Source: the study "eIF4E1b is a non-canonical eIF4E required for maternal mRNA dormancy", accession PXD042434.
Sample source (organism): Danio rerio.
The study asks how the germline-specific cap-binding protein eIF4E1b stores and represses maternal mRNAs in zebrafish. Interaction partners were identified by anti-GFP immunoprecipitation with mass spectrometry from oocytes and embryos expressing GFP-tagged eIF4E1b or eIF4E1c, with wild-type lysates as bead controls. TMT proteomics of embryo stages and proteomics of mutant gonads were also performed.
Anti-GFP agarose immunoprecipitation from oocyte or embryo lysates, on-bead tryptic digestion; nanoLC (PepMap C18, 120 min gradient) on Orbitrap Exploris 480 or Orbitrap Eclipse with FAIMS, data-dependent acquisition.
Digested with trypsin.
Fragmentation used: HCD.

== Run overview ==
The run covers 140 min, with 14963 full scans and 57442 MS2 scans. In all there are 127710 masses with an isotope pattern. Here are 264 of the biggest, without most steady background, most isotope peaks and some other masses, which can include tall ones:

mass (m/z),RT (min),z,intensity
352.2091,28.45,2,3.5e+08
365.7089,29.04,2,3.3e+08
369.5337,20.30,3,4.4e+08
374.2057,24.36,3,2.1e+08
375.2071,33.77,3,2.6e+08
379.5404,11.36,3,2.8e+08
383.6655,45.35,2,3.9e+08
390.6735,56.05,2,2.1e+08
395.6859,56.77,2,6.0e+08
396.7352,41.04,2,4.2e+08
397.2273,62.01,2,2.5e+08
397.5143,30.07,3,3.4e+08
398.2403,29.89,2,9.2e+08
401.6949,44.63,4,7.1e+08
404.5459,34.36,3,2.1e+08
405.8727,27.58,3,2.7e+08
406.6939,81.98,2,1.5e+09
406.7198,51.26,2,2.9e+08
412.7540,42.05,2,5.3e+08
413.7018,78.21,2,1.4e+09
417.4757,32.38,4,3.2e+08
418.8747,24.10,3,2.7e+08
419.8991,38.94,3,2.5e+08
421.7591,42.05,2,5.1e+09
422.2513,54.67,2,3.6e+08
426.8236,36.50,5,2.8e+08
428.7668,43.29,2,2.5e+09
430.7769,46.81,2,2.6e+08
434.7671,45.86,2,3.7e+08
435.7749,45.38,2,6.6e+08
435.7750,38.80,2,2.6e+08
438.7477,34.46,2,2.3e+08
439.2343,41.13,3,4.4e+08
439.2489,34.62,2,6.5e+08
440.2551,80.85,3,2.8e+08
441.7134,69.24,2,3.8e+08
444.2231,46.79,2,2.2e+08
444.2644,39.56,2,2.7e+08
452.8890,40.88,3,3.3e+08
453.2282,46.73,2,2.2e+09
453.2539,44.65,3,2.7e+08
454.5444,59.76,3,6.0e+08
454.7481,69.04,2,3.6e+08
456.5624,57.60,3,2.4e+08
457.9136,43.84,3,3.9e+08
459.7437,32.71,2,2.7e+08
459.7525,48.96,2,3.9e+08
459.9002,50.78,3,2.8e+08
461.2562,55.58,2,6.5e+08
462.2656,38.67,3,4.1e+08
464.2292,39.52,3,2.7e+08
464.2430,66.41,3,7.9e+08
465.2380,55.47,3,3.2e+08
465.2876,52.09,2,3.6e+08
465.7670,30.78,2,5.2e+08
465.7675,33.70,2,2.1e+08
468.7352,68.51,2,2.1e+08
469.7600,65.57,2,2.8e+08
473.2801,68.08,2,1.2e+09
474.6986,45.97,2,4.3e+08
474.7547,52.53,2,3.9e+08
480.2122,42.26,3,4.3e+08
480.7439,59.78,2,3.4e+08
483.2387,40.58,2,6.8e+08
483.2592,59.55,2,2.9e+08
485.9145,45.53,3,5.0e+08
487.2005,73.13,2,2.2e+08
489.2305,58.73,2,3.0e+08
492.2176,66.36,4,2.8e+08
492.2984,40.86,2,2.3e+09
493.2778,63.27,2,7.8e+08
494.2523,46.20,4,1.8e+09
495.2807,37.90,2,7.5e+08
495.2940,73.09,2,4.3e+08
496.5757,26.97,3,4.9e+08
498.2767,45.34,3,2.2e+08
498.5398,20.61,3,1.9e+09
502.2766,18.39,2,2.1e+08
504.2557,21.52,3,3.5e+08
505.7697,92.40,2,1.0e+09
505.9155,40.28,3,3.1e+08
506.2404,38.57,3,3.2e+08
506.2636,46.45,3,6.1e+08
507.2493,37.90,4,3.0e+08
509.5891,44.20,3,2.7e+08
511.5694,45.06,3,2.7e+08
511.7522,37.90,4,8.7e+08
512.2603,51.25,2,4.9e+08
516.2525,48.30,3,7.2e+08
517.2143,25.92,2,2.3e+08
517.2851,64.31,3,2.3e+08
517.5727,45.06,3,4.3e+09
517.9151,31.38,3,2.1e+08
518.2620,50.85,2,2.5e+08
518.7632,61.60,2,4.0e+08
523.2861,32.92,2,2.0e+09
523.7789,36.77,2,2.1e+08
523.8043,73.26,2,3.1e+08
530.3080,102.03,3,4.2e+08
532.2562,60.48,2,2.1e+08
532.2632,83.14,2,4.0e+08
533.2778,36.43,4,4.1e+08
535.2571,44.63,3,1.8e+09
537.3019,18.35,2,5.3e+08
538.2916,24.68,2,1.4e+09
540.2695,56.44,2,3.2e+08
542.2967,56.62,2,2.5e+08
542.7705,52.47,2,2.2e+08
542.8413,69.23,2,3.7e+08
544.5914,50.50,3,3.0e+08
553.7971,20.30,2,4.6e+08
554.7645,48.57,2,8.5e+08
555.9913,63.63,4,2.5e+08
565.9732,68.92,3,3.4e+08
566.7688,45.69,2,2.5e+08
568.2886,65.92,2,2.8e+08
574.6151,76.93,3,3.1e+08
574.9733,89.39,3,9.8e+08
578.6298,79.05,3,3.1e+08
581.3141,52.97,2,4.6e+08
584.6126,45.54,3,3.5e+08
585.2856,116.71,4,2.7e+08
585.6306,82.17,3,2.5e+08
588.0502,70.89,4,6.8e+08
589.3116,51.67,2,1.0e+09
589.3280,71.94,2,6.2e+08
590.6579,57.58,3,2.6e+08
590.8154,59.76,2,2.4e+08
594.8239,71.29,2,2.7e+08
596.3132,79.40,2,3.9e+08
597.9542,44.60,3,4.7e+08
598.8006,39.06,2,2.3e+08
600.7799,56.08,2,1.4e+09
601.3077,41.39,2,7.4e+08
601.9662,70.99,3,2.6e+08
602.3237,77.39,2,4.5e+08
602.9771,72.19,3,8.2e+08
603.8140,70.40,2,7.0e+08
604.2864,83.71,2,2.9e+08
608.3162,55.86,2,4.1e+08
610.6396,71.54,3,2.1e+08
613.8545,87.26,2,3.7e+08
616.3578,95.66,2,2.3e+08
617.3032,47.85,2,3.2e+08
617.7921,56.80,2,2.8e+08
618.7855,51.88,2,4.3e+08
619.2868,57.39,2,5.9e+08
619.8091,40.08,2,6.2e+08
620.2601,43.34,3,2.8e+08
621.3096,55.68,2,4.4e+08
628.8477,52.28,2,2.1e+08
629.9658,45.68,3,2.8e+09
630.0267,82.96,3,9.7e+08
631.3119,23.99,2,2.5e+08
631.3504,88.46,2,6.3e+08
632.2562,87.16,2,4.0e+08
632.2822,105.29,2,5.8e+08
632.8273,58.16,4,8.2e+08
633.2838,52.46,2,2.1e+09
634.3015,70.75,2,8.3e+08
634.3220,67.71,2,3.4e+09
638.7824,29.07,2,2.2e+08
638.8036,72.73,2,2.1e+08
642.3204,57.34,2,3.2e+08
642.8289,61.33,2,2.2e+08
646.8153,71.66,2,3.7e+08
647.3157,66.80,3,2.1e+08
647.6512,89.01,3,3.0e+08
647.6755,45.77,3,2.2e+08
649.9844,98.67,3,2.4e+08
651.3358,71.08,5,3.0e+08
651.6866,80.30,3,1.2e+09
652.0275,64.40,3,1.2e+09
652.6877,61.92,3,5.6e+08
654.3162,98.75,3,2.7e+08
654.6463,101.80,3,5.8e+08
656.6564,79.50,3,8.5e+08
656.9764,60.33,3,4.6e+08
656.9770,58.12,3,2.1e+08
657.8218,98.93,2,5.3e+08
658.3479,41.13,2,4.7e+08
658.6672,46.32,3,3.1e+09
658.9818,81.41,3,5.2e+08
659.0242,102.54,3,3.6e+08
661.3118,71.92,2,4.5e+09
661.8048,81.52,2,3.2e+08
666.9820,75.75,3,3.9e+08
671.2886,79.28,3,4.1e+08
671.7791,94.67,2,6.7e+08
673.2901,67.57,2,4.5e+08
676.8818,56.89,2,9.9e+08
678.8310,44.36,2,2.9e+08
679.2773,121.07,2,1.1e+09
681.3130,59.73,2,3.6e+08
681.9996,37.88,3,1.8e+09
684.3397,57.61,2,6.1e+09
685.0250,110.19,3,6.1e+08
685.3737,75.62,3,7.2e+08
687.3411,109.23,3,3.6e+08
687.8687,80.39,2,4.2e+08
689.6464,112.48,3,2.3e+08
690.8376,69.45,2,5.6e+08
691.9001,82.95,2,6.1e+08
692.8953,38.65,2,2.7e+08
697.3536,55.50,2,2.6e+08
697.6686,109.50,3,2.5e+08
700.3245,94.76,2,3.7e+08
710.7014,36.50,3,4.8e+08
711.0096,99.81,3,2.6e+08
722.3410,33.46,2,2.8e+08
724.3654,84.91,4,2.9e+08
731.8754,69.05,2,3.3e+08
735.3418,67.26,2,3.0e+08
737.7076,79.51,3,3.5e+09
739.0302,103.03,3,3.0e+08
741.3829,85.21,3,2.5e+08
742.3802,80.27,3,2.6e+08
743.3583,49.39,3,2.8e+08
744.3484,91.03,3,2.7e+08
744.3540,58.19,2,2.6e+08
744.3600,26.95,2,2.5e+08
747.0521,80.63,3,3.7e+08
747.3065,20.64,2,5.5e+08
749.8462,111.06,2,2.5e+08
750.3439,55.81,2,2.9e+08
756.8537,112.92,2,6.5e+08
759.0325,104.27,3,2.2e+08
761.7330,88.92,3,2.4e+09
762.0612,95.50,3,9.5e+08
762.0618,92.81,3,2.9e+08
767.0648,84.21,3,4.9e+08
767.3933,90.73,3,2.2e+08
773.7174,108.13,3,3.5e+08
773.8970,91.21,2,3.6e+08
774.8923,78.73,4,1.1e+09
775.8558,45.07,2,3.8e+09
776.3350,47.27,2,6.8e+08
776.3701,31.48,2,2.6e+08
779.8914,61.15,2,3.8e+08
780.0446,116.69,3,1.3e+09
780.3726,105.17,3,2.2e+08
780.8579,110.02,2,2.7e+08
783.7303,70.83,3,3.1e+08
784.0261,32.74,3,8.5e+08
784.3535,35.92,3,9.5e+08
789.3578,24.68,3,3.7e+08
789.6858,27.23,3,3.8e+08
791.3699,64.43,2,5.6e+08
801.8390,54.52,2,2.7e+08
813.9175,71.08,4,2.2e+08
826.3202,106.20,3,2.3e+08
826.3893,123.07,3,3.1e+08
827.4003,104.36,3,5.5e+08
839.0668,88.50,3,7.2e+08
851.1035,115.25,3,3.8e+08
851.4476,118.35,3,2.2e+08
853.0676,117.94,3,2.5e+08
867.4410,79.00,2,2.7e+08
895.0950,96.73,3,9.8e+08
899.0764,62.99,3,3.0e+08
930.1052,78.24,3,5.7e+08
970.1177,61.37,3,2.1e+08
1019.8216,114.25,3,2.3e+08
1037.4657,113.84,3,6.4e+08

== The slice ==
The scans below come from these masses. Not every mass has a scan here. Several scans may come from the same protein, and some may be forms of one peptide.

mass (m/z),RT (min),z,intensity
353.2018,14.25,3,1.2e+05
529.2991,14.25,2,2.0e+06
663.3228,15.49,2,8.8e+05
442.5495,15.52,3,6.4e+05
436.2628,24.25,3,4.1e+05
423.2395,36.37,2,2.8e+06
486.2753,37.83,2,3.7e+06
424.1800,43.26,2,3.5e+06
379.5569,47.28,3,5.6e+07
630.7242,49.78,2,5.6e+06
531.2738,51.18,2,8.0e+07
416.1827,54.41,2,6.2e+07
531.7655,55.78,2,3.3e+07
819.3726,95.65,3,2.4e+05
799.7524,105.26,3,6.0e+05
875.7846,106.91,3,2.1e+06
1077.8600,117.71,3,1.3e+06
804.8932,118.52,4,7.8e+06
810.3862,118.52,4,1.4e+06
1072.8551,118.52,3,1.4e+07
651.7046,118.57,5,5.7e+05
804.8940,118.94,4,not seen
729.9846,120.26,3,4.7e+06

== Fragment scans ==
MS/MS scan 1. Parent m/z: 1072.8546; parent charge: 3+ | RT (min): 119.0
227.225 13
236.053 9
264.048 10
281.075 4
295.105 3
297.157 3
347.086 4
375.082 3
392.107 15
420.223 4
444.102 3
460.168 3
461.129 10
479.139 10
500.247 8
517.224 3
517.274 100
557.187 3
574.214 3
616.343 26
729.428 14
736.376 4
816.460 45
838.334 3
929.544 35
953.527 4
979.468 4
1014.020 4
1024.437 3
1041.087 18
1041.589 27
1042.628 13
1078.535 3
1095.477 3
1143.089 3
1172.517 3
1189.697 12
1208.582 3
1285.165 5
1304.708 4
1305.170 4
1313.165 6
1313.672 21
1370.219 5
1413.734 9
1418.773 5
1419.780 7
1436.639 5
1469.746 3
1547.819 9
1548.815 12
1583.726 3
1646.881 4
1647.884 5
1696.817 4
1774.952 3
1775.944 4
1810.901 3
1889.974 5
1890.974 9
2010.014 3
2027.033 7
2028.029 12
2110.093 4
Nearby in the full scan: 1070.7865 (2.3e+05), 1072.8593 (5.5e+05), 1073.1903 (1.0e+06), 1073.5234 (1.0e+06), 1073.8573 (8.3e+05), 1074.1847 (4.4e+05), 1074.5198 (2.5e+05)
Candidate peptides:
- NC[+45.9877]QSLGGNLASVHDQVENDFLLSLVPGSTR, probable, 90%
Fragment matches:
236.053 a2
264.048 b2
375.082 b3-NH3
392.107 b3
420.223 y4
461.129 b4-H2O
479.139 b4
500.247 y5-NH3
517.274 y5
574.214 b5-H2O
616.343 y6
729.428 y7
816.460 y8
929.544 y9
1014.020 y18 2+
1042.628 y10
1172.517 b12-H2O
1189.697 y11
1313.165 y25 2+
1418.773 y13
1419.780 y13 13C
1547.819 y14
1548.815 y14 13C
1646.881 y15
1647.884 y15 13C
1774.952 y16
1775.944 y16 13C
1889.974 y17
1890.974 y17 13C
2010.014 y18-NH3
2027.033 y18
2028.029 y18 13C

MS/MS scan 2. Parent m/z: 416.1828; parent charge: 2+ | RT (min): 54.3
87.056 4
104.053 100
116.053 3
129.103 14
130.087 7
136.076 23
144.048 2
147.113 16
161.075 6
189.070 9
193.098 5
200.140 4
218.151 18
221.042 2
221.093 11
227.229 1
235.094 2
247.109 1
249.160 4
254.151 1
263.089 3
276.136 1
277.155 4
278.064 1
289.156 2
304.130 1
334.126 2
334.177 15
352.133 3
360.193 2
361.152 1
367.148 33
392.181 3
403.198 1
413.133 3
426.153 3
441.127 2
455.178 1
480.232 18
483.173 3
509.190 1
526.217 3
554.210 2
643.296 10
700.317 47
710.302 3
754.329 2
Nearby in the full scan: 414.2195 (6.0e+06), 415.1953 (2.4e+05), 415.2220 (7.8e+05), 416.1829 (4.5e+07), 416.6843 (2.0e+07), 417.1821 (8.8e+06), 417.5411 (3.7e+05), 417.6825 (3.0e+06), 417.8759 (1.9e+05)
Candidate peptides:
- MGYLC[+45.9877]AK, probable, 90%
Fragment matches:
104.053 immonium M
129.103 y1-H2O
130.087 y1-NH3
136.076 immonium Y
147.113 y1
161.075 a2
189.070 b2
193.098 internal-GY-CO
200.140 y2-H2O
218.151 y2
221.042 internal-C[+45.9877]A
221.093 internal-GY
235.094 internal-LC[+45.9877]-CO
249.160 internal-YL-CO
263.089 internal-LC[+45.9877]
277.155 internal-YL
334.126 b3-H2O
334.177 internal-GYL
352.133 b3
367.148 y3
426.153 internal-YLC[+45.9877]
480.232 y4
483.173 internal-GYLC[+45.9877]
643.296 y5
700.317 y6

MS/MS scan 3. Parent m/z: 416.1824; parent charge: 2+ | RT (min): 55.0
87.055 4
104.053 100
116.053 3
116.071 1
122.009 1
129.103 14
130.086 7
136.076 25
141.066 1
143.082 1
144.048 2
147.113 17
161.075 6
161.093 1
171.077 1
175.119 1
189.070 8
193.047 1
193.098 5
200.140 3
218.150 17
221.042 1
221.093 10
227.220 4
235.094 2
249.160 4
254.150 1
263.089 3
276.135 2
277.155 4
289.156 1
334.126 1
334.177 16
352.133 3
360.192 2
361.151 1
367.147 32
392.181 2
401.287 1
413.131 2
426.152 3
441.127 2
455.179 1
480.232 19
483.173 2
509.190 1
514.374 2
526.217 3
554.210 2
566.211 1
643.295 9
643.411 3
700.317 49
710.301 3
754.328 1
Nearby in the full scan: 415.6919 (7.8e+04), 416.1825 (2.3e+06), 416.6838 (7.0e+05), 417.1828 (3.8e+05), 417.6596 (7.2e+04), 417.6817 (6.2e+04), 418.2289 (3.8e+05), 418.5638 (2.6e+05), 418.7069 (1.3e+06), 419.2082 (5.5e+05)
Same precursor as scan 2. Recurring here: scan 2's b2, b3, y1, y2, y3, y4, y5 and y6.
Candidate peptides:
- MGYLC[+45.9877]AK, probable, 90%
Fragment matches:
104.053 immonium M
129.103 y1-H2O
130.086 y1-NH3
136.076 immonium Y
147.113 y1
161.075 a2
189.070 b2
193.047 internal-C[+45.9877]A-CO
193.098 internal-GY-CO
200.140 y2-H2O
218.150 y2
221.042 internal-C[+45.9877]A
221.093 internal-GY
235.094 internal-LC[+45.9877]-CO
249.160 internal-YL-CO
263.089 internal-LC[+45.9877]
277.155 internal-YL
334.126 b3-H2O
334.177 internal-GYL
352.133 b3
367.147 y3
426.152 internal-YLC[+45.9877]
480.232 y4
483.173 internal-GYLC[+45.9877]
643.295 y5
700.317 y6

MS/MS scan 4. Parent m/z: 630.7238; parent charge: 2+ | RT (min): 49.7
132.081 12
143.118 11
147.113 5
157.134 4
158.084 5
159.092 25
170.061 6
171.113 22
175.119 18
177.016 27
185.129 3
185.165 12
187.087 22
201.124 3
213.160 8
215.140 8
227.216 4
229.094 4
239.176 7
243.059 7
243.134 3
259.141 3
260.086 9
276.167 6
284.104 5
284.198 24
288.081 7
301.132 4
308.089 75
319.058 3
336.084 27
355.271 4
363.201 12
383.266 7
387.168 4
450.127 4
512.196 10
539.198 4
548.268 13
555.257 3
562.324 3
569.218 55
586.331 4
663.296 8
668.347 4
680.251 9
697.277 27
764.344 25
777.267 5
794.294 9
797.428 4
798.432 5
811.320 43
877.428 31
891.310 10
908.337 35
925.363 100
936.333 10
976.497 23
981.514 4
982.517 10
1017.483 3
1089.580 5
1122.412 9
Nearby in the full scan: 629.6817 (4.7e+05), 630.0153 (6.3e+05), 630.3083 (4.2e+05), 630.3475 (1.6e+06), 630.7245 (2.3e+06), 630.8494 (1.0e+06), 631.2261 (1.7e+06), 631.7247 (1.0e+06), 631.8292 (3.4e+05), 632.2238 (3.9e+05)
Candidate peptides:
- C[+45.9877]WNNQGC[+45.9877]STR, probable, 90%
Fragment matches:
159.092 immonium W
175.119 y1
229.094 internal-NN
259.141 y2-NH3
276.167 y2
301.132 internal-WN
308.089 a2
336.084 b2
363.201 y3
450.127 b3
512.196 y4
569.218 y5
680.251 y6-NH3
697.277 y6
794.294 y7-NH3
811.320 y7
908.337 y8-NH3
925.363 y8
Likely co-fragmented peptide: VAIVITDGQTDK (2+), giving y1 147.113, b2 171.113, b3 284.198, b4 383.266, y5 548.268, y6 663.296, y7 764.344, y8 877.428, y9 976.497, y10 1089.580

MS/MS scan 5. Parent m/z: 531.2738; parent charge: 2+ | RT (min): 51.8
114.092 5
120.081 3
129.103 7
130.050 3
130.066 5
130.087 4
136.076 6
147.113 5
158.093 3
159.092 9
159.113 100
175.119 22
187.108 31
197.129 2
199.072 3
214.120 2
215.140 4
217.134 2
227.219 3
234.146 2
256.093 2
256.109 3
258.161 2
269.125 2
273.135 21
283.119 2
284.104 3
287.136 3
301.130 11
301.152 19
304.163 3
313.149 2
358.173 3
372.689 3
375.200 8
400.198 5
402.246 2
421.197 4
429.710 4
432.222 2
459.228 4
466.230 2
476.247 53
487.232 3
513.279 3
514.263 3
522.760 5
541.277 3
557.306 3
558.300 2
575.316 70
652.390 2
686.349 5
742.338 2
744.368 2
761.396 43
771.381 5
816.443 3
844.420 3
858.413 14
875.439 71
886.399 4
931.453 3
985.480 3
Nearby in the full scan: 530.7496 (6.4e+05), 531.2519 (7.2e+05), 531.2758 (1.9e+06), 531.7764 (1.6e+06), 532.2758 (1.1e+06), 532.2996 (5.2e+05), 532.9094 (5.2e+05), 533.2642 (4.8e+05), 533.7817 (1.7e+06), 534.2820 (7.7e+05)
Candidate peptides:
- SVNWVTAER, confident, 99%
Fragment matches:
158.093 y1-NH3
159.092 immonium W
159.113 a2
175.119 y1
187.108 b2
214.120 internal-VN
273.135 internal-NW-CO
287.136 y2-NH3
301.130 internal-NW
301.152 b3
304.163 y2
358.173 y3-NH3
372.689 y6-NH3 2+
375.200 y3
400.198 internal-VNW
429.710 y7-NH3 2+
476.247 y4
487.232 b4
522.760 p-NH3 2+
557.306 y5-H2O
575.316 y5
744.368 y6-NH3
761.396 y6
858.413 y7-NH3
875.439 y7

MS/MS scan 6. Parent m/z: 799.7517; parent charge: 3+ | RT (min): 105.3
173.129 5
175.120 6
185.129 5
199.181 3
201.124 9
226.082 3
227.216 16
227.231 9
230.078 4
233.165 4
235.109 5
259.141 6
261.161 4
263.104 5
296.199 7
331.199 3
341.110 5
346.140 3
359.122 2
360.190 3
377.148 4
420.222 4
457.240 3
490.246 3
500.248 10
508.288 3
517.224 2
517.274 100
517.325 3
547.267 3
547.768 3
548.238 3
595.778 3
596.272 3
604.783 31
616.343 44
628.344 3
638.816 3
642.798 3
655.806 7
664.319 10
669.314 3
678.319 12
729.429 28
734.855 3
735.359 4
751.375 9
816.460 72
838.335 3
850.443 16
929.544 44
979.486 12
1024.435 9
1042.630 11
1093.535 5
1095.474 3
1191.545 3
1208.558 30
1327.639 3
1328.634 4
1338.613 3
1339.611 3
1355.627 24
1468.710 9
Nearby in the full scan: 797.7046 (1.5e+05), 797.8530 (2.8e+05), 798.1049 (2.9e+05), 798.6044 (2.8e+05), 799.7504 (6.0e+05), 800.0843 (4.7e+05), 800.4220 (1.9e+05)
Relative to scan 1, this peptide measures about 819.31 Da lighter. Recurring here: that scan's y4, y5, y6, y7, y8, y9 and y10.
Candidate peptides:
- LASVHDQVENDFLLSLVPGSTR, confident, 99%
Fragment matches:
173.129 internal-LS-CO
175.120 y1
185.129 b2
201.124 internal-LS
230.078 internal-ND
233.165 internal-FL-CO
235.109 internal-DF-CO
259.141 y5 2+
261.161 internal-FL
263.104 internal-DF
341.110 internal-END-H2O
359.122 internal-END
377.148 internal-NDF
420.222 y4
490.246 b9 2+
500.248 y5-NH3
508.288 b5
517.274 y5
547.267 b10 2+
547.768 b10 2+ 13C
595.778 b11-H2O 2+
596.272 b11-NH3 2+
604.783 b11 2+
616.343 y6
669.314 b12-H2O 2+
678.319 b12 2+
729.429 y7
734.855 b13 2+
735.359 b13 2+ 13C
751.375 b7
816.460 y8
850.443 b8
929.544 y9
979.486 b9
1042.630 y10
1093.535 b10
1208.558 b11
1327.639 a12
1328.634 a12 13C
1338.613 b12-NH3
1339.611 b12-NH3 13C
1355.627 b12
1468.710 b13

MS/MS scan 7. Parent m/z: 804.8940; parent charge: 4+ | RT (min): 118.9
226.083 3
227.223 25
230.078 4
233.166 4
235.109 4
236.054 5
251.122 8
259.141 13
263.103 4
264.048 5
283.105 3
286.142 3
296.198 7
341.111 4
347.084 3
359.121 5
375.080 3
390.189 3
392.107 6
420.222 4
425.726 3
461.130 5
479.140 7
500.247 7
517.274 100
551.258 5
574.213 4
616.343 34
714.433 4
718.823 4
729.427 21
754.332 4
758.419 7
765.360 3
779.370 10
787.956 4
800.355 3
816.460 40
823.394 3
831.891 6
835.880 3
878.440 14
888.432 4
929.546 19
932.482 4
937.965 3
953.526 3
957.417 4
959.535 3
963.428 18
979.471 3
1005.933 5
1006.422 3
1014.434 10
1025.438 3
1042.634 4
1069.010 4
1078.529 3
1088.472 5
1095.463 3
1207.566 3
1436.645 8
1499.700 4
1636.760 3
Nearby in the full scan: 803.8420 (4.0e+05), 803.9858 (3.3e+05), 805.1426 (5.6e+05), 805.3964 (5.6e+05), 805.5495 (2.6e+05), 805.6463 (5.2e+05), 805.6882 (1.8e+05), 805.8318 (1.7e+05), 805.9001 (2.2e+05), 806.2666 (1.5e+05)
Same neutral mass as scan 1, in a different charge state and at about the same time. Recurring here: scan 1's b4, y4, y5, y6, y7, y8, y9 and y10.
Candidate peptides:
- NC[+45.9877]QSLGGNLASVHDQVENDFLLSLVPGSTR, probable, 90%
Fragment matches:
230.078 internal-ND
235.109 internal-DF-CO
236.054 a2
259.141 y5 2+
263.103 internal-DF
264.048 b2
341.111 internal-END-H2O
359.121 internal-END
375.080 b3-NH3
392.107 b3
420.222 y4
461.130 b4-H2O
479.140 b4
500.247 y5-NH3
517.274 y5
574.213 b5-H2O
616.343 y6
729.427 y7
816.460 y8
929.546 y9
1014.434 b19 2+
1042.634 y10

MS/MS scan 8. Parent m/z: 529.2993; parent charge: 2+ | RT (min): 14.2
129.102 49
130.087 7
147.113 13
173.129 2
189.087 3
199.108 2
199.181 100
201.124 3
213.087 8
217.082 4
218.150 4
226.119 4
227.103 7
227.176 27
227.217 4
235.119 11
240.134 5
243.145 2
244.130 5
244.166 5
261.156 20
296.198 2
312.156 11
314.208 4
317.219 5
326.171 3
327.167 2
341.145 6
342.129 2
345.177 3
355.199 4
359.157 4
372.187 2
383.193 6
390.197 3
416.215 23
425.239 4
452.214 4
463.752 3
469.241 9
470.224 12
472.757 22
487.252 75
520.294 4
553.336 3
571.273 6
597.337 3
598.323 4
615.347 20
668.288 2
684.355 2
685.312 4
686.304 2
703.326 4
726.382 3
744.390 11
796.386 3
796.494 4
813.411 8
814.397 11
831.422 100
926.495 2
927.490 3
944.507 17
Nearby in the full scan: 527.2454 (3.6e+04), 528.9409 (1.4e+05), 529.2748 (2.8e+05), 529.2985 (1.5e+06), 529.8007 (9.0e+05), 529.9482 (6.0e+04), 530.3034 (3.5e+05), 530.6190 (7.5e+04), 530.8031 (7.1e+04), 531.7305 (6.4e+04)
Candidate peptides:
- LLSEKPENK, confident, 99%
Fragment matches:
129.102 y1-H2O
130.087 y1-NH3
147.113 y1
173.129 internal-LS-CO
189.087 internal-SE-CO
199.108 internal-PE-CO
199.181 a2
201.124 internal-LS
217.082 internal-SE
227.103 internal-PE
227.176 b2
243.145 y2-H2O
244.130 y4 2+
261.156 y2
296.198 b3-H2O
314.208 b3
327.167 internal-SEK-H2O
341.145 internal-PEN
345.177 internal-SEK
355.199 internal-EKP
372.187 y3-H2O
390.197 y3
416.215 y7 2+
425.239 b4-H2O
463.752 y8-H2O 2+
469.241 y4-H2O
470.224 y4-NH3
472.757 y8 2+
487.252 y4
520.294 p-H2O 2+
553.336 b5-H2O
597.337 y5-H2O
598.323 y5-NH3
615.347 y5
726.382 y6-H2O
744.390 y6
813.411 y7-H2O
814.397 y7-NH3
831.422 y7
926.495 y8-H2O
927.490 y8-H2O 13C
944.507 y8

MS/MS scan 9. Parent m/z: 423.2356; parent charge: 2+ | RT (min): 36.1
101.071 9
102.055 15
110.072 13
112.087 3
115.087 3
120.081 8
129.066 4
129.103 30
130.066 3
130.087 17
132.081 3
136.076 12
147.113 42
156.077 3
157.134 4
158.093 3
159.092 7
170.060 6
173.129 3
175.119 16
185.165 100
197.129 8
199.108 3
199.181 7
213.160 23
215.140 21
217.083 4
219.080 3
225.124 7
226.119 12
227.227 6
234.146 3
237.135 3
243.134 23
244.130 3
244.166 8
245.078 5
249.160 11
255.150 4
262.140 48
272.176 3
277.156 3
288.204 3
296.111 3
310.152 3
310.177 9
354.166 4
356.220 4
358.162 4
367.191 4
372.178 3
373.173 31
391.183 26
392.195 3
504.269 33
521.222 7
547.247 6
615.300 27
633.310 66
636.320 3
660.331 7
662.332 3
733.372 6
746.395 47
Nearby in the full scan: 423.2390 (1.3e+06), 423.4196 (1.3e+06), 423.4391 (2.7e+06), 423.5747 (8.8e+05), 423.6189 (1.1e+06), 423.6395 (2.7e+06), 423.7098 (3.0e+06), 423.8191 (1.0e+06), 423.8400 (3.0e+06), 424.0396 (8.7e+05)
Candidate peptides:
- VLEIEDK, confident, 99%
Fragment matches:
102.055 immonium E
129.103 y1-H2O
130.087 y1-NH3
147.113 y1
185.165 a2
213.160 b2
215.140 internal-LE-CO
217.083 internal-ED-CO
225.124 internal-LE-H2O
243.134 internal-LE
244.130 y2-H2O
245.078 internal-ED
262.140 y2
354.166 internal-EIE-H2O
356.220 internal-LEI
358.162 internal-IED
372.178 internal-EIE
373.173 y3-H2O
391.183 y3
504.269 y4
615.300 y5-H2O
633.310 y5
746.395 y6

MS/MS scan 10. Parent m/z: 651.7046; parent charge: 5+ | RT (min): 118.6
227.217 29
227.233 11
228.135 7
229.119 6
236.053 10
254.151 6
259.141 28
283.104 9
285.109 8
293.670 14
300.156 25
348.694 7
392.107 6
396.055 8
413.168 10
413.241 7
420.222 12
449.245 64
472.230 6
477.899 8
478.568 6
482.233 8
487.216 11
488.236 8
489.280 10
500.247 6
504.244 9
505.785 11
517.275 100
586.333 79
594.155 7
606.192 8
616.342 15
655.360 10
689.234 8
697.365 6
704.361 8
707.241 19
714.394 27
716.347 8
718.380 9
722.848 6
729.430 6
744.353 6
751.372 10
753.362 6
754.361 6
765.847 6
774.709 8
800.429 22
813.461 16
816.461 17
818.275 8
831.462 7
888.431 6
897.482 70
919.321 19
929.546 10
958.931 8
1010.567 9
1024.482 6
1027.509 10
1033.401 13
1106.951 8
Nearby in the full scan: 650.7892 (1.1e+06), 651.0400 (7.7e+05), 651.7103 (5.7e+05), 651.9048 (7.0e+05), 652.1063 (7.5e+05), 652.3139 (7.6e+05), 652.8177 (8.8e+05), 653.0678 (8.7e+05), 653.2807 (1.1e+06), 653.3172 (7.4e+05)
Candidate peptides:
- NC(mmts)QSLGGNLASVHDQVENDFLLSLVPGSTR and a calcium ion in place of two protons (+37.947 Da), position not fixed by the fragments, possible, 40%
Fragment matches:
228.135 internal-LGG
236.053 a2
254.151 internal-VPG
259.141 y5 2+
392.107 b3
420.222 y4
500.247 y5-NH3
517.275 y5
616.342 y6
689.234 b7-NH3
729.430 y7
774.709 y21 3+
816.461 y8
888.431 y25 3+
929.546 y9
1024.482 y18-NH3 2+
1033.401 b19 2+
1106.951 b20 2+

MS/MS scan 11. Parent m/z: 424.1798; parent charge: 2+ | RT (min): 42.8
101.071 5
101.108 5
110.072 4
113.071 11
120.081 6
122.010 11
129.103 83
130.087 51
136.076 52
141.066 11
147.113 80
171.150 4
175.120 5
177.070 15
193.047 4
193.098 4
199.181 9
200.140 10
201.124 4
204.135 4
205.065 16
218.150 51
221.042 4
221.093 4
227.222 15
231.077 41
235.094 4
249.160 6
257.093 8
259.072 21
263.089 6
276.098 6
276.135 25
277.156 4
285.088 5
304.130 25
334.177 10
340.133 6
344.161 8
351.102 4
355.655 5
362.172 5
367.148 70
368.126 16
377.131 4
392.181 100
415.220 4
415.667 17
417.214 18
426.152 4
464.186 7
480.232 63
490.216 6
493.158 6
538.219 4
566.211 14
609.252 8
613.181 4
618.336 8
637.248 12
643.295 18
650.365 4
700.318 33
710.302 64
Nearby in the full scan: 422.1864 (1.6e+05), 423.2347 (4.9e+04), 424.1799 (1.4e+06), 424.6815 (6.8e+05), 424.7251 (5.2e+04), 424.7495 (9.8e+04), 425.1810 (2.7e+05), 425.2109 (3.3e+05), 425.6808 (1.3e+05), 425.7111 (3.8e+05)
Compared with scan 2, the neutral mass is about 15.99 Da heavier. Shared peaks include scan 2's y1, y2, y3, y4, y5 and y6. Shifted by that mass: scan 2's b2 to 205.065, b3 to 368.126.
Candidate peptides:
- M[+15.9949]GYLC[+45.9877]AK, probable, 90%
Fragment matches:
101.108 immonium K
129.103 y1-H2O
130.087 y1-NH3
136.076 immonium Y
141.066 b2-CH4SO
147.113 y1
177.070 a2
193.047 internal-C[+45.9877]A-CO
193.098 internal-GY-CO
200.140 y2-H2O
201.124 y2-NH3
205.065 b2
218.150 y2
221.042 internal-C[+45.9877]A
221.093 internal-GY
235.094 internal-LC[+45.9877]-CO
249.160 internal-YL-CO
263.089 internal-LC[+45.9877]
277.156 internal-YL
304.130 b3-CH4SO
334.177 internal-GYL
340.133 a3
367.148 y3
368.126 b3
392.181 p-CH4SO 2+
415.667 p-NH3 2+
417.214 b4-CH4SO
426.152 internal-YLC[+45.9877]
480.232 y4
566.211 b5-CH4SO
637.248 b6-CH4SO
643.295 y5
700.318 y6

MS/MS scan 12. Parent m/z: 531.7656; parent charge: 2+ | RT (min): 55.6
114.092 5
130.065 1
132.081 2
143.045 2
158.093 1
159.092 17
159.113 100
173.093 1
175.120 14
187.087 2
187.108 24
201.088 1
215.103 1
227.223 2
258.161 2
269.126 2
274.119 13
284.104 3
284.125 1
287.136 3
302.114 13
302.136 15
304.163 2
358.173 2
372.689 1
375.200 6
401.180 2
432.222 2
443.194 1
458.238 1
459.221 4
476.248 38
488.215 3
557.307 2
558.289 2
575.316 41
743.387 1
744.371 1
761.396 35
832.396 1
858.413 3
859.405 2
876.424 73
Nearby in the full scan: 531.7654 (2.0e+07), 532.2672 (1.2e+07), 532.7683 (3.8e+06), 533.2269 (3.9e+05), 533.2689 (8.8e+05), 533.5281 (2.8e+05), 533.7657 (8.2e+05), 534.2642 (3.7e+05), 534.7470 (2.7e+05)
Compared with scan 5, this peptide measures about 0.98 Da heavier. Shared peaks include that scan's b2, y1, y2, y3, y4, y5 and y6. Shifted by that mass: scan 5's b3 to 302.136, b4 to 488.215, y7 to 876.424.
Candidate peptides:
- SVN(deam)WVTAER, confident, 99%
Fragment matches:
158.093 y1-NH3
159.092 immonium W
159.113 a2
173.093 internal-TA
175.120 y1
187.108 b2
201.088 internal-AE
215.103 internal-VN(deam)
274.119 internal-N(deam)W-CO
284.125 b3-H2O
287.136 y2-NH3
302.114 internal-N(deam)W
302.136 b3
304.163 y2
358.173 y3-NH3
372.689 y6-NH3 2+
375.200 y3
401.180 internal-VN(deam)W
458.238 y4-H2O
459.221 y4-NH3
476.248 y4
488.215 b4
557.307 y5-H2O
558.289 y5-NH3
575.316 y5
743.387 y6-H2O
744.371 y6-NH3
761.396 y6
858.413 y7-H2O
859.405 y7-NH3
876.424 y7

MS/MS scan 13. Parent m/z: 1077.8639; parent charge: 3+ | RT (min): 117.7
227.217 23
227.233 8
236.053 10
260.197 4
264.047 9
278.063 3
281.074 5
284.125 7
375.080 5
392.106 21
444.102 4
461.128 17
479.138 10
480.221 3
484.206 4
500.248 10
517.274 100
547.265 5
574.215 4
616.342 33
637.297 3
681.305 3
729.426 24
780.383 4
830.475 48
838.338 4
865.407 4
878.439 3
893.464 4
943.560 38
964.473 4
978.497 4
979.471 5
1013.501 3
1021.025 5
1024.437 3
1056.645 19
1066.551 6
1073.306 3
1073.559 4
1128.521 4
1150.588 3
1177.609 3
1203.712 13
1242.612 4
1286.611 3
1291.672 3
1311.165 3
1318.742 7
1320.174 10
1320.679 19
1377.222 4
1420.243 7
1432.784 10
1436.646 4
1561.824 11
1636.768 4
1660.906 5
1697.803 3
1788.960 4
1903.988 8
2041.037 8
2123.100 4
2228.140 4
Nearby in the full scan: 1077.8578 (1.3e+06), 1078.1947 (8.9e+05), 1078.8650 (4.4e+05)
Candidate peptides:
- NC[+45.9877]QSLGGNLASVHDQVENDFLLTLVPGSTR at M+1, probable, 90%
Fragment matches:
236.053 a2
264.047 b2
278.063 internal-C[+45.9877]Q
375.080 b3-NH3
392.106 b3
461.128 b4-H2O
479.138 b4
480.221 internal-VHDQ
500.248 y5-NH3
517.274 y5
574.215 b5-H2O
616.342 y6
729.426 y7
830.475 y8
943.560 y9
1021.025 y18 2+
1056.645 y10
1203.712 y11
1291.672 y24 2+
1311.165 y25-H2O 2+
1318.742 y12
1320.174 y25 2+
1320.679 y25 2+ 13C
1420.243 y27 2+
1432.784 y13
1561.824 y14
1660.906 y15
1788.960 y16
1903.988 y17
2041.037 y18
2123.100 y19-NH3

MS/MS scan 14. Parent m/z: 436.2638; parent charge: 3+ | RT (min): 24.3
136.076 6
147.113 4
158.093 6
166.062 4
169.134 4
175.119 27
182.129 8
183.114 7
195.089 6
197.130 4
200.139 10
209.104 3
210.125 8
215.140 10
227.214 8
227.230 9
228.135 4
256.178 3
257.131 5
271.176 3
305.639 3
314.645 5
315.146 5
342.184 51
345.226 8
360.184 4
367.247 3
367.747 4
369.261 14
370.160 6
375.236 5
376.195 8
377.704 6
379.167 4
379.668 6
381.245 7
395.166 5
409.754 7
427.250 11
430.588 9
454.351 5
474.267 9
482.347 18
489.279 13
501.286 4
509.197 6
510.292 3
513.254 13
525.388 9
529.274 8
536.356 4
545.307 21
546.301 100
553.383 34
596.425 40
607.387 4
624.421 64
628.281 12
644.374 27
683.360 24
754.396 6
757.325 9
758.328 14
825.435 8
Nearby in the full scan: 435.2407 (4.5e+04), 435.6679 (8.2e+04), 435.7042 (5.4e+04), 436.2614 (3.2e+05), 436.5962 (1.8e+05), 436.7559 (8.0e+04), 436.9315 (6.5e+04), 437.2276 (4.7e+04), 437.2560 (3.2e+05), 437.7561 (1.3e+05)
Candidate peptides:
- RVLIAAHGNSLR, confident, 99%
Fragment matches:
158.093 y1-NH3
175.119 y1
195.089 internal-HG
209.104 internal-AH
256.178 b2
271.176 y2-NH3
342.184 y6 2+
369.261 b3
375.236 y3
377.704 y7 2+
381.245 b7 2+
409.754 b8 2+
430.588 p-NH3 3+
454.351 a4
482.347 b4
489.279 y4
501.286 b10-H2O 2+
510.292 b10 2+
525.388 a5
529.274 y5-NH3
536.356 b5-NH3
546.301 y5
553.383 b5
596.425 a6
624.421 b6
683.360 y6
754.396 y7
825.435 y8

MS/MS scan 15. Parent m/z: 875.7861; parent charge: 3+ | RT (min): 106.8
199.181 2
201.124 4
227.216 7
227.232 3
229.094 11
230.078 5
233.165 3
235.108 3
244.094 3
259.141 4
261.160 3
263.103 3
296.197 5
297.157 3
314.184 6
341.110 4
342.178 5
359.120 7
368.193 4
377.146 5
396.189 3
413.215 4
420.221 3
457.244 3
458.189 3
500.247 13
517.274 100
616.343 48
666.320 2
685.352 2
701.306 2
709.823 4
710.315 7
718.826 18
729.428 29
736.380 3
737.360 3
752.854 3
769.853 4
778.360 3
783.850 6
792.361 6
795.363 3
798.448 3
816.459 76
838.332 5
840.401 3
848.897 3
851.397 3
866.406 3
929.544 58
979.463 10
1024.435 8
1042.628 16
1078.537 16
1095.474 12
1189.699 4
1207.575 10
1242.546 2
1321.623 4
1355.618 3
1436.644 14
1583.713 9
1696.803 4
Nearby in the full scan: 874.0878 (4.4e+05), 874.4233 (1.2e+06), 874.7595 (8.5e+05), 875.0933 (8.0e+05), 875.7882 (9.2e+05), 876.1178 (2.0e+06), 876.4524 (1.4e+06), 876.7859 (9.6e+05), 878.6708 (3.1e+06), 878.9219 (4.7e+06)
Compared with scan 6, the neutral mass is about 228.10 Da heavier. The peaks in common include scan 6's y4, y5, y5 2+, y6, y7, y8, y9 and y10. Moved by the same mass: scan 6's b5 to 736.380 (b8 here), b7 to 979.463 (b10 here), b8 to 1078.537 (b11 here), b9 to 1207.575 (b12 here), b10 to 1321.623 (b13 here).
Candidate peptides:
- GGNLASVHDQVENDFLLSLVPGSTR, confident, 99%
Fragment matches:
201.124 internal-LS
229.094 b3
230.078 internal-ND
233.165 internal-FL-CO
235.108 internal-DF-CO
244.094 internal-DQ
259.141 y5 2+
261.160 internal-FL
263.103 internal-DF
314.184 a4
341.110 internal-END-H2O
342.178 b4
359.120 internal-END
377.146 internal-NDF
396.189 b5-NH3
413.215 b5
420.221 y4
458.189 internal-VEND
500.247 b6
517.274 y5
616.343 y6
709.823 b14-H2O 2+
710.315 b14-NH3 2+
718.826 b14 2+
729.428 y7
736.380 b8
783.850 b15-NH3 2+
792.361 b15 2+
798.448 y8-H2O
816.459 y8
848.897 b16 2+
851.397 b9
929.544 y9
979.463 b10
1042.628 y10
1078.537 b11
1189.699 y11
1207.575 b12
1321.623 b13
1436.644 b14
1583.713 b15
1696.803 b16

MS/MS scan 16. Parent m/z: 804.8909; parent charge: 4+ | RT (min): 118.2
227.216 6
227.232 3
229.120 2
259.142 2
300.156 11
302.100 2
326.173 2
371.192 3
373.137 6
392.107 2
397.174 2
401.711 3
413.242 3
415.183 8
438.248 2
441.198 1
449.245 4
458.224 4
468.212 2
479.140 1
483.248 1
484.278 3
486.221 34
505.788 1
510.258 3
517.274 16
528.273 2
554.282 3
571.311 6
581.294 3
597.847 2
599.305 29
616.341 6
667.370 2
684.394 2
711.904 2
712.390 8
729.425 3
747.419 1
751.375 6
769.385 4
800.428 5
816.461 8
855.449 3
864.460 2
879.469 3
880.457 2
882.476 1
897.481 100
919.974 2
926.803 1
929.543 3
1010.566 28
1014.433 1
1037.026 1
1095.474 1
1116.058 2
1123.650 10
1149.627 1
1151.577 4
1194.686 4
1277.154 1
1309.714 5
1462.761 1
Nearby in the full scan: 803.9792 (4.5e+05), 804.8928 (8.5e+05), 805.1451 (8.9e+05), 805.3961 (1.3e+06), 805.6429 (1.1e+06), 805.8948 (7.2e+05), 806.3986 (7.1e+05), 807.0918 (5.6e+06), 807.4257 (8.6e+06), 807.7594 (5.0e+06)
Same neutral mass as scan 1, in a different charge state. Recurring here: scan 1's b3, b4, y5, y6, y7, y8 and y9.
Candidate peptides:
- NC[+45.9877]QSLGGNLASVHDQVENDFLLSLVPGSTR, probable, 90%
Fragment matches:
259.142 y5 2+
392.107 b3
479.140 b4
517.274 y5
616.341 y6
729.425 y7
816.461 y8
929.543 y9
1014.433 b19 2+

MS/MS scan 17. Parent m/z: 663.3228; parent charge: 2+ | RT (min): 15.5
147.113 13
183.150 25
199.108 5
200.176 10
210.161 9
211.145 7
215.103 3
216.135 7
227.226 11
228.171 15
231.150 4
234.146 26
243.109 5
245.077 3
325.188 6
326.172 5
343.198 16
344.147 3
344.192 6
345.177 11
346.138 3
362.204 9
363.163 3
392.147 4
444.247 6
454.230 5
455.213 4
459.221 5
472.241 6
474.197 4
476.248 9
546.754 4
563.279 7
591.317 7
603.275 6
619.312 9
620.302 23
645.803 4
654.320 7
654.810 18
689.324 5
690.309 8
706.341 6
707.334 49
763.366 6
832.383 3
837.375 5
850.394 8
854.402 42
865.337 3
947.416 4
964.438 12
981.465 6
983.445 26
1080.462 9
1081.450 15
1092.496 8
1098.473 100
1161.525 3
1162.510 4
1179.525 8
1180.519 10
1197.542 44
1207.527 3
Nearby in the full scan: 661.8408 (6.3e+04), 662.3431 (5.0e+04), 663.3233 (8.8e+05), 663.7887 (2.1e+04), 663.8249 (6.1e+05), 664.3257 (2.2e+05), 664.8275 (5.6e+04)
Candidate peptides:
- KVDEFSGSNQSK, confident, 99%
Fragment matches:
147.113 y1
200.176 a2
210.161 b2-H2O
211.145 b2-NH3
215.103 internal-VD
216.135 y2-H2O
228.171 b2
234.146 y2
243.109 internal-NQ
245.077 internal-DE
325.188 b3-H2O
326.172 b3-NH3
343.198 b3
344.147 internal-VDE
344.192 y3-H2O
345.177 y3-NH3
346.138 internal-SGSN
362.204 y3
392.147 internal-DEF
444.247 a4
454.230 b4-H2O
455.213 b4-NH3
459.221 y4-NH3
472.241 b4
476.248 y4
546.754 b10 2+
563.279 y5
591.317 a5
603.275 y6-NH3
619.312 b5
620.302 y6
654.320 p-H2O 2+
654.810 p-NH3 2+
690.309 y7-NH3
706.341 b6
707.334 y7
763.366 b7
832.383 b8-H2O
837.375 y8-NH3
850.394 b8
854.402 y8
947.416 b9-NH3
964.438 b9
983.445 y9
1080.462 y10-H2O
1081.450 y10-NH3
1092.496 b10
1098.473 y10
1161.525 b11-H2O
1162.510 b11-NH3
1179.525 b11
1180.519 y11-NH3
1197.542 y11

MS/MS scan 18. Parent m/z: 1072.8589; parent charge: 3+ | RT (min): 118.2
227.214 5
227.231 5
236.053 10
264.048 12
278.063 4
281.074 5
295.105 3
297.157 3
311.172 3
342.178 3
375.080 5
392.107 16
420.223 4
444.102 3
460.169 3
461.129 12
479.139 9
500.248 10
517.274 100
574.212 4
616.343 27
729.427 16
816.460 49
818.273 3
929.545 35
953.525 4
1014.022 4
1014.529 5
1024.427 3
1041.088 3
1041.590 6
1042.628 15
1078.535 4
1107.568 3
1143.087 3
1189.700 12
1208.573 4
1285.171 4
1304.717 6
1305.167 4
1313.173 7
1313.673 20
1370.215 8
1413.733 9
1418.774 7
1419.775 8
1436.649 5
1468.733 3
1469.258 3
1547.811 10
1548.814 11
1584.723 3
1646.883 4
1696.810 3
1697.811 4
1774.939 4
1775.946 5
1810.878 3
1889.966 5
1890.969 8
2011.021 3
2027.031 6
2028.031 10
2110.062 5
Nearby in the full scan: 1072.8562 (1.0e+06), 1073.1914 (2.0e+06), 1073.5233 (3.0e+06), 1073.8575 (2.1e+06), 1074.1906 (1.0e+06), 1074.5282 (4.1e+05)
The same neutral mass as scan 7, at another charge. Shared peaks include that scan's b4, y4, y5, y6, y7, y8, y9 and y10.
Candidate peptides:
- NC[+45.9877]QSLGGNLASVHDQVENDFLLSLVPGSTR, probable, 90%
Fragment matches:
236.053 a2
264.048 b2
278.063 internal-C[+45.9877]Q
342.178 internal-LGGN
375.080 b3-NH3
392.107 b3
420.223 y4
461.129 b4-H2O
479.139 b4
500.248 y5-NH3
517.274 y5
574.212 b5-H2O
616.343 y6
729.427 y7
816.460 y8
929.545 y9
1014.022 y18 2+
1014.529 y18 2+ 13C
1042.628 y10
1189.700 y11
1304.717 y12
1313.173 y25 2+
1418.774 y13
1419.775 y13 13C
1547.811 y14
1548.814 y14 13C
1646.883 y15
1774.939 y16
1775.946 y16 13C
1889.966 y17
1890.969 y17 13C
2027.031 y18
2028.031 y18 13C

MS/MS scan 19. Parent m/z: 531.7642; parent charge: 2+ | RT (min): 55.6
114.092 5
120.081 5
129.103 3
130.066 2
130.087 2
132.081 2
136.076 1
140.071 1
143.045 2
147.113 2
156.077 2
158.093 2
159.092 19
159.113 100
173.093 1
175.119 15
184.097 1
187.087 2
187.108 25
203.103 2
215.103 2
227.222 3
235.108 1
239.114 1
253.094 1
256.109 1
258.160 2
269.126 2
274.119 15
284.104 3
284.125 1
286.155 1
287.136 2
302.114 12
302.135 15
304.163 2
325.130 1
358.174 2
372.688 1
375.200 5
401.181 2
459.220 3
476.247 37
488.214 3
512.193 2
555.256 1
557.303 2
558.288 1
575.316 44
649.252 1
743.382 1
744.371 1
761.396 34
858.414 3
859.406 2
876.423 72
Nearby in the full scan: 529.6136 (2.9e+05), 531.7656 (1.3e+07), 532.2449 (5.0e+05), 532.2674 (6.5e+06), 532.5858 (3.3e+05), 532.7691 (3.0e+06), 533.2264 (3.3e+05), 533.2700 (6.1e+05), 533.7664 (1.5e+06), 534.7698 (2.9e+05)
The same precursor as scan 12 and at about the same time. Recurring here: that scan's b4, y1, y2, y3, y4, y5, y6 and y7.
Candidate peptides:
- SVN(deam)WVTAER, confident, 99%
Fragment matches:
158.093 y1-NH3
159.092 immonium W
159.113 a2
173.093 internal-TA
175.119 y1
187.108 b2
215.103 internal-VN(deam)
274.119 internal-N(deam)W-CO
284.125 b3-H2O
286.155 y2-H2O
287.136 y2-NH3
302.114 internal-N(deam)W
302.135 b3
304.163 y2
358.174 y3-NH3
372.688 y6-NH3 2+
375.200 y3
401.181 internal-VN(deam)W
459.220 y4-NH3
476.247 y4
488.214 b4
557.303 y5-H2O
558.288 y5-NH3
575.316 y5
743.382 y6-H2O
744.371 y6-NH3
761.396 y6
858.414 y7-H2O
876.423 y7

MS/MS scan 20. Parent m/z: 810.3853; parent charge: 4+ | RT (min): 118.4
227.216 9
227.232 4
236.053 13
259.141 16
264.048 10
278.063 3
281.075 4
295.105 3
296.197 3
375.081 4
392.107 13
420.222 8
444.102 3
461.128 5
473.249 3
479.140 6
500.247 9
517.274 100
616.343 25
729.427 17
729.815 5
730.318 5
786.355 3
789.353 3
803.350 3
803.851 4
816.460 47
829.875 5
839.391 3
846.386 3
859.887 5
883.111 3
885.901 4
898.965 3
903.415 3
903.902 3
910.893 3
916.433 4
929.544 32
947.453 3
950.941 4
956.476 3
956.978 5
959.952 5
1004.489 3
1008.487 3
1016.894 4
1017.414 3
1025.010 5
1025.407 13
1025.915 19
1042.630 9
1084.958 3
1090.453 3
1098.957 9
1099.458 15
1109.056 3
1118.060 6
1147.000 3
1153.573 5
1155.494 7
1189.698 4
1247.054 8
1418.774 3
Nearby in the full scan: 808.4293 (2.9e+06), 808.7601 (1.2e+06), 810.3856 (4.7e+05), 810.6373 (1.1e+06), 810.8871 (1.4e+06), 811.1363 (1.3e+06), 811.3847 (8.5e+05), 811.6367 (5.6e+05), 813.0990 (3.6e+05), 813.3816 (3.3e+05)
Candidate peptides:
- NC(mmts)QSLGGNLASVHDQVENDFLLSLVPGSTR, carrying a sodium ion in place of a proton (+21.982 Da) at an undetermined site, possible, 40%
Fragment matches:
236.053 a2
259.141 y5 2+
264.048 b2
278.063 internal-C[+45.9877]Q
375.081 b3-NH3
392.107 b3
420.222 y4
461.128 b4-H2O
479.140 b4
500.247 y5-NH3
517.274 y5
616.343 y6
729.427 y7
816.460 y8
883.111 y25 3+
898.965 y16 2+
910.893 b17 2+
929.544 y9
956.476 y17 2+
956.978 y17 2+ 13C
1025.010 y18 2+
1042.630 y10
1090.453 b20-NH3 2+
1098.957 b20 2+
1099.458 b20 2+ 13C
1109.056 y20-H2O 2+
1118.060 y20 2+
1153.573 y21 2+
1155.494 b21 2+
1189.698 y11
1247.054 b23-NH3 2+
1418.774 y13

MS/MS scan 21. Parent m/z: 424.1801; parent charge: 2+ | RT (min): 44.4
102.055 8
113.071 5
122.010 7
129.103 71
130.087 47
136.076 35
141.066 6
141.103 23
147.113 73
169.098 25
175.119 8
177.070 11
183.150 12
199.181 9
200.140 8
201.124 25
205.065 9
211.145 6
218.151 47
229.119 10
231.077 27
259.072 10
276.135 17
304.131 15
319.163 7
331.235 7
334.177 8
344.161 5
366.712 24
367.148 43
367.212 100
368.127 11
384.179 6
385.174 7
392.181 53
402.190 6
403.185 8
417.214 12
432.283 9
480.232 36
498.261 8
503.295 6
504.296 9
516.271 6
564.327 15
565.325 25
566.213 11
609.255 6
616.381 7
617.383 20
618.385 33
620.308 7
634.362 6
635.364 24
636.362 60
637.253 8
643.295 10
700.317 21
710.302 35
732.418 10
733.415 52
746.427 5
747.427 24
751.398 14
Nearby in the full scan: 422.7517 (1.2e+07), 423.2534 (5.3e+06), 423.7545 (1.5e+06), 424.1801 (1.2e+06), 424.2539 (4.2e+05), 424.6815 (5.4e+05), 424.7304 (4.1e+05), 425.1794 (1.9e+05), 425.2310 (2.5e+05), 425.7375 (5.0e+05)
Same precursor as scan 11, but 2 min later. Shared peaks include that scan's b2, b3, y1, y2, y3, y4, y5 and y6.
Candidate peptides:
- M[+15.9949]GYLC[+45.9877]AK, probable, 90%
Fragment matches:
129.103 y1-H2O
130.087 y1-NH3
136.076 immonium Y
141.066 b2-CH4SO
147.113 y1
177.070 a2
200.140 y2-H2O
201.124 y2-NH3
205.065 b2
218.151 y2
304.131 b3-CH4SO
334.177 internal-GYL
367.148 y3
368.127 b3
392.181 p-CH4SO 2+
417.214 b4-CH4SO
480.232 y4
566.213 b5-CH4SO
637.253 b6-CH4SO
643.295 y5
700.317 y6

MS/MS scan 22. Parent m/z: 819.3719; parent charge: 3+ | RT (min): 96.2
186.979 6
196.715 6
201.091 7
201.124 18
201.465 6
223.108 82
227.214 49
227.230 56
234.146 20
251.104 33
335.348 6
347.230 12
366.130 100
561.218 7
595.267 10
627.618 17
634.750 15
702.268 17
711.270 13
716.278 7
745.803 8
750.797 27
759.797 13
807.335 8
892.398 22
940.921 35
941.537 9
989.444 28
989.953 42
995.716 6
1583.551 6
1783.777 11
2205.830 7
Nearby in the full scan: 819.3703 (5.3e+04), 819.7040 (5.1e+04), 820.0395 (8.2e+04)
Candidate peptides:
- SYDIPPPSMDEDHDFYSIISK, probable, 90%
Fragment matches:
201.124 internal-SI
223.108 a2
234.146 y2
251.104 b2
347.230 y3
366.130 b3
892.398 y15 2+
940.921 y16 2+
989.444 y17 2+
989.953 y17 2+ 13C
1783.777 y15

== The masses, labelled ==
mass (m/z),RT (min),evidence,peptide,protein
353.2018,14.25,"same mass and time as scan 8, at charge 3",LLSEKPENK,txnb
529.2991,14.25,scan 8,LLSEKPENK,txnb
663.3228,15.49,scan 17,KVDEFSGSNQSK,txnb
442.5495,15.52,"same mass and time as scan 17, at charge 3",KVDEFSGSNQSK,txnb
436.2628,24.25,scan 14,RVLIAAHGNSLR,pgam1a
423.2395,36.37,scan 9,VLEIEDK,txnb
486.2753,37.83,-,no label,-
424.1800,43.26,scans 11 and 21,M[+15.9949]GYLC[+45.9877]AK,si:dkey-241l7.5
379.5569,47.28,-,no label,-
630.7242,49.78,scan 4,C[+45.9877]WNNQGC[+45.9877]STR,si:dkey-241l7.5
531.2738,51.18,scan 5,SVNWVTAER,si:dkey-241l7.5
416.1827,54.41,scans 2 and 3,MGYLC[+45.9877]AK,si:dkey-241l7.5
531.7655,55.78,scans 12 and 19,SVN(deam)WVTAER,si:dkey-241l7.5
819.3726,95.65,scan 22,SYDIPPPSMDEDHDFYSIISK,pgam1a
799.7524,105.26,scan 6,LASVHDQVENDFLLSLVPGSTR,si:dkey-241l7.5
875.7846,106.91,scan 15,GGNLASVHDQVENDFLLSLVPGSTR,si:dkey-241l7.5
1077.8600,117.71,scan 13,NC[+45.9877]QSLGGNLASVHDQVENDFLLTLVPGSTR at M+1,a variant or close relative of si:dkey-241l7.5
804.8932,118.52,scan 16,NC[+45.9877]QSLGGNLASVHDQVENDFLLSLVPGSTR,si:dkey-241l7.5
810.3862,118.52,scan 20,"NC(mmts)QSLGGNLASVHDQVENDFLLSLVPGSTR and a sodium ion in place of a proton (+21.982 Da), position not fixed by the fragments (only a guess)","si:dkey-241l7.5, if the peptide is right"
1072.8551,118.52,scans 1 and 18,NC[+45.9877]QSLGGNLASVHDQVENDFLLSLVPGSTR,si:dkey-241l7.5
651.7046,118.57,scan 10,"NC(mmts)QSLGGNLASVHDQVENDFLLSLVPGSTR and a calcium ion in place of two protons (+37.947 Da), position not fixed by the fragments (only a guess)","si:dkey-241l7.5, if the peptide is right"
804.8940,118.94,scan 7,NC[+45.9877]QSLGGNLASVHDQVENDFLLSLVPGSTR,si:dkey-241l7.5
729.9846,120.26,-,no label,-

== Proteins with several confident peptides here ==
- Scans 1, 2, 3, 4, 5, 6, 7, 11, 12, 13, 15, 16, 18, 19 and 21: 7 peptides of Uncharacterized protein isoform X1 (si:dkey-241l7.5, A0AB32TAH2) or of its close relatives. Scans 10 and 20 may belong here too.
- Scans 8, 9 and 17: 3 peptides of Thioredoxin (txnb, Q6DGI6). These scans cover residues 2-8, 44-52 and 87-98 of its 107 residues.
- Scans 14 and 22: 2 peptides of Phosphoglycerate mutase (pgam1a, Q7SZR4). These scans cover residues 118-138 and 180-191 of its 254 residues.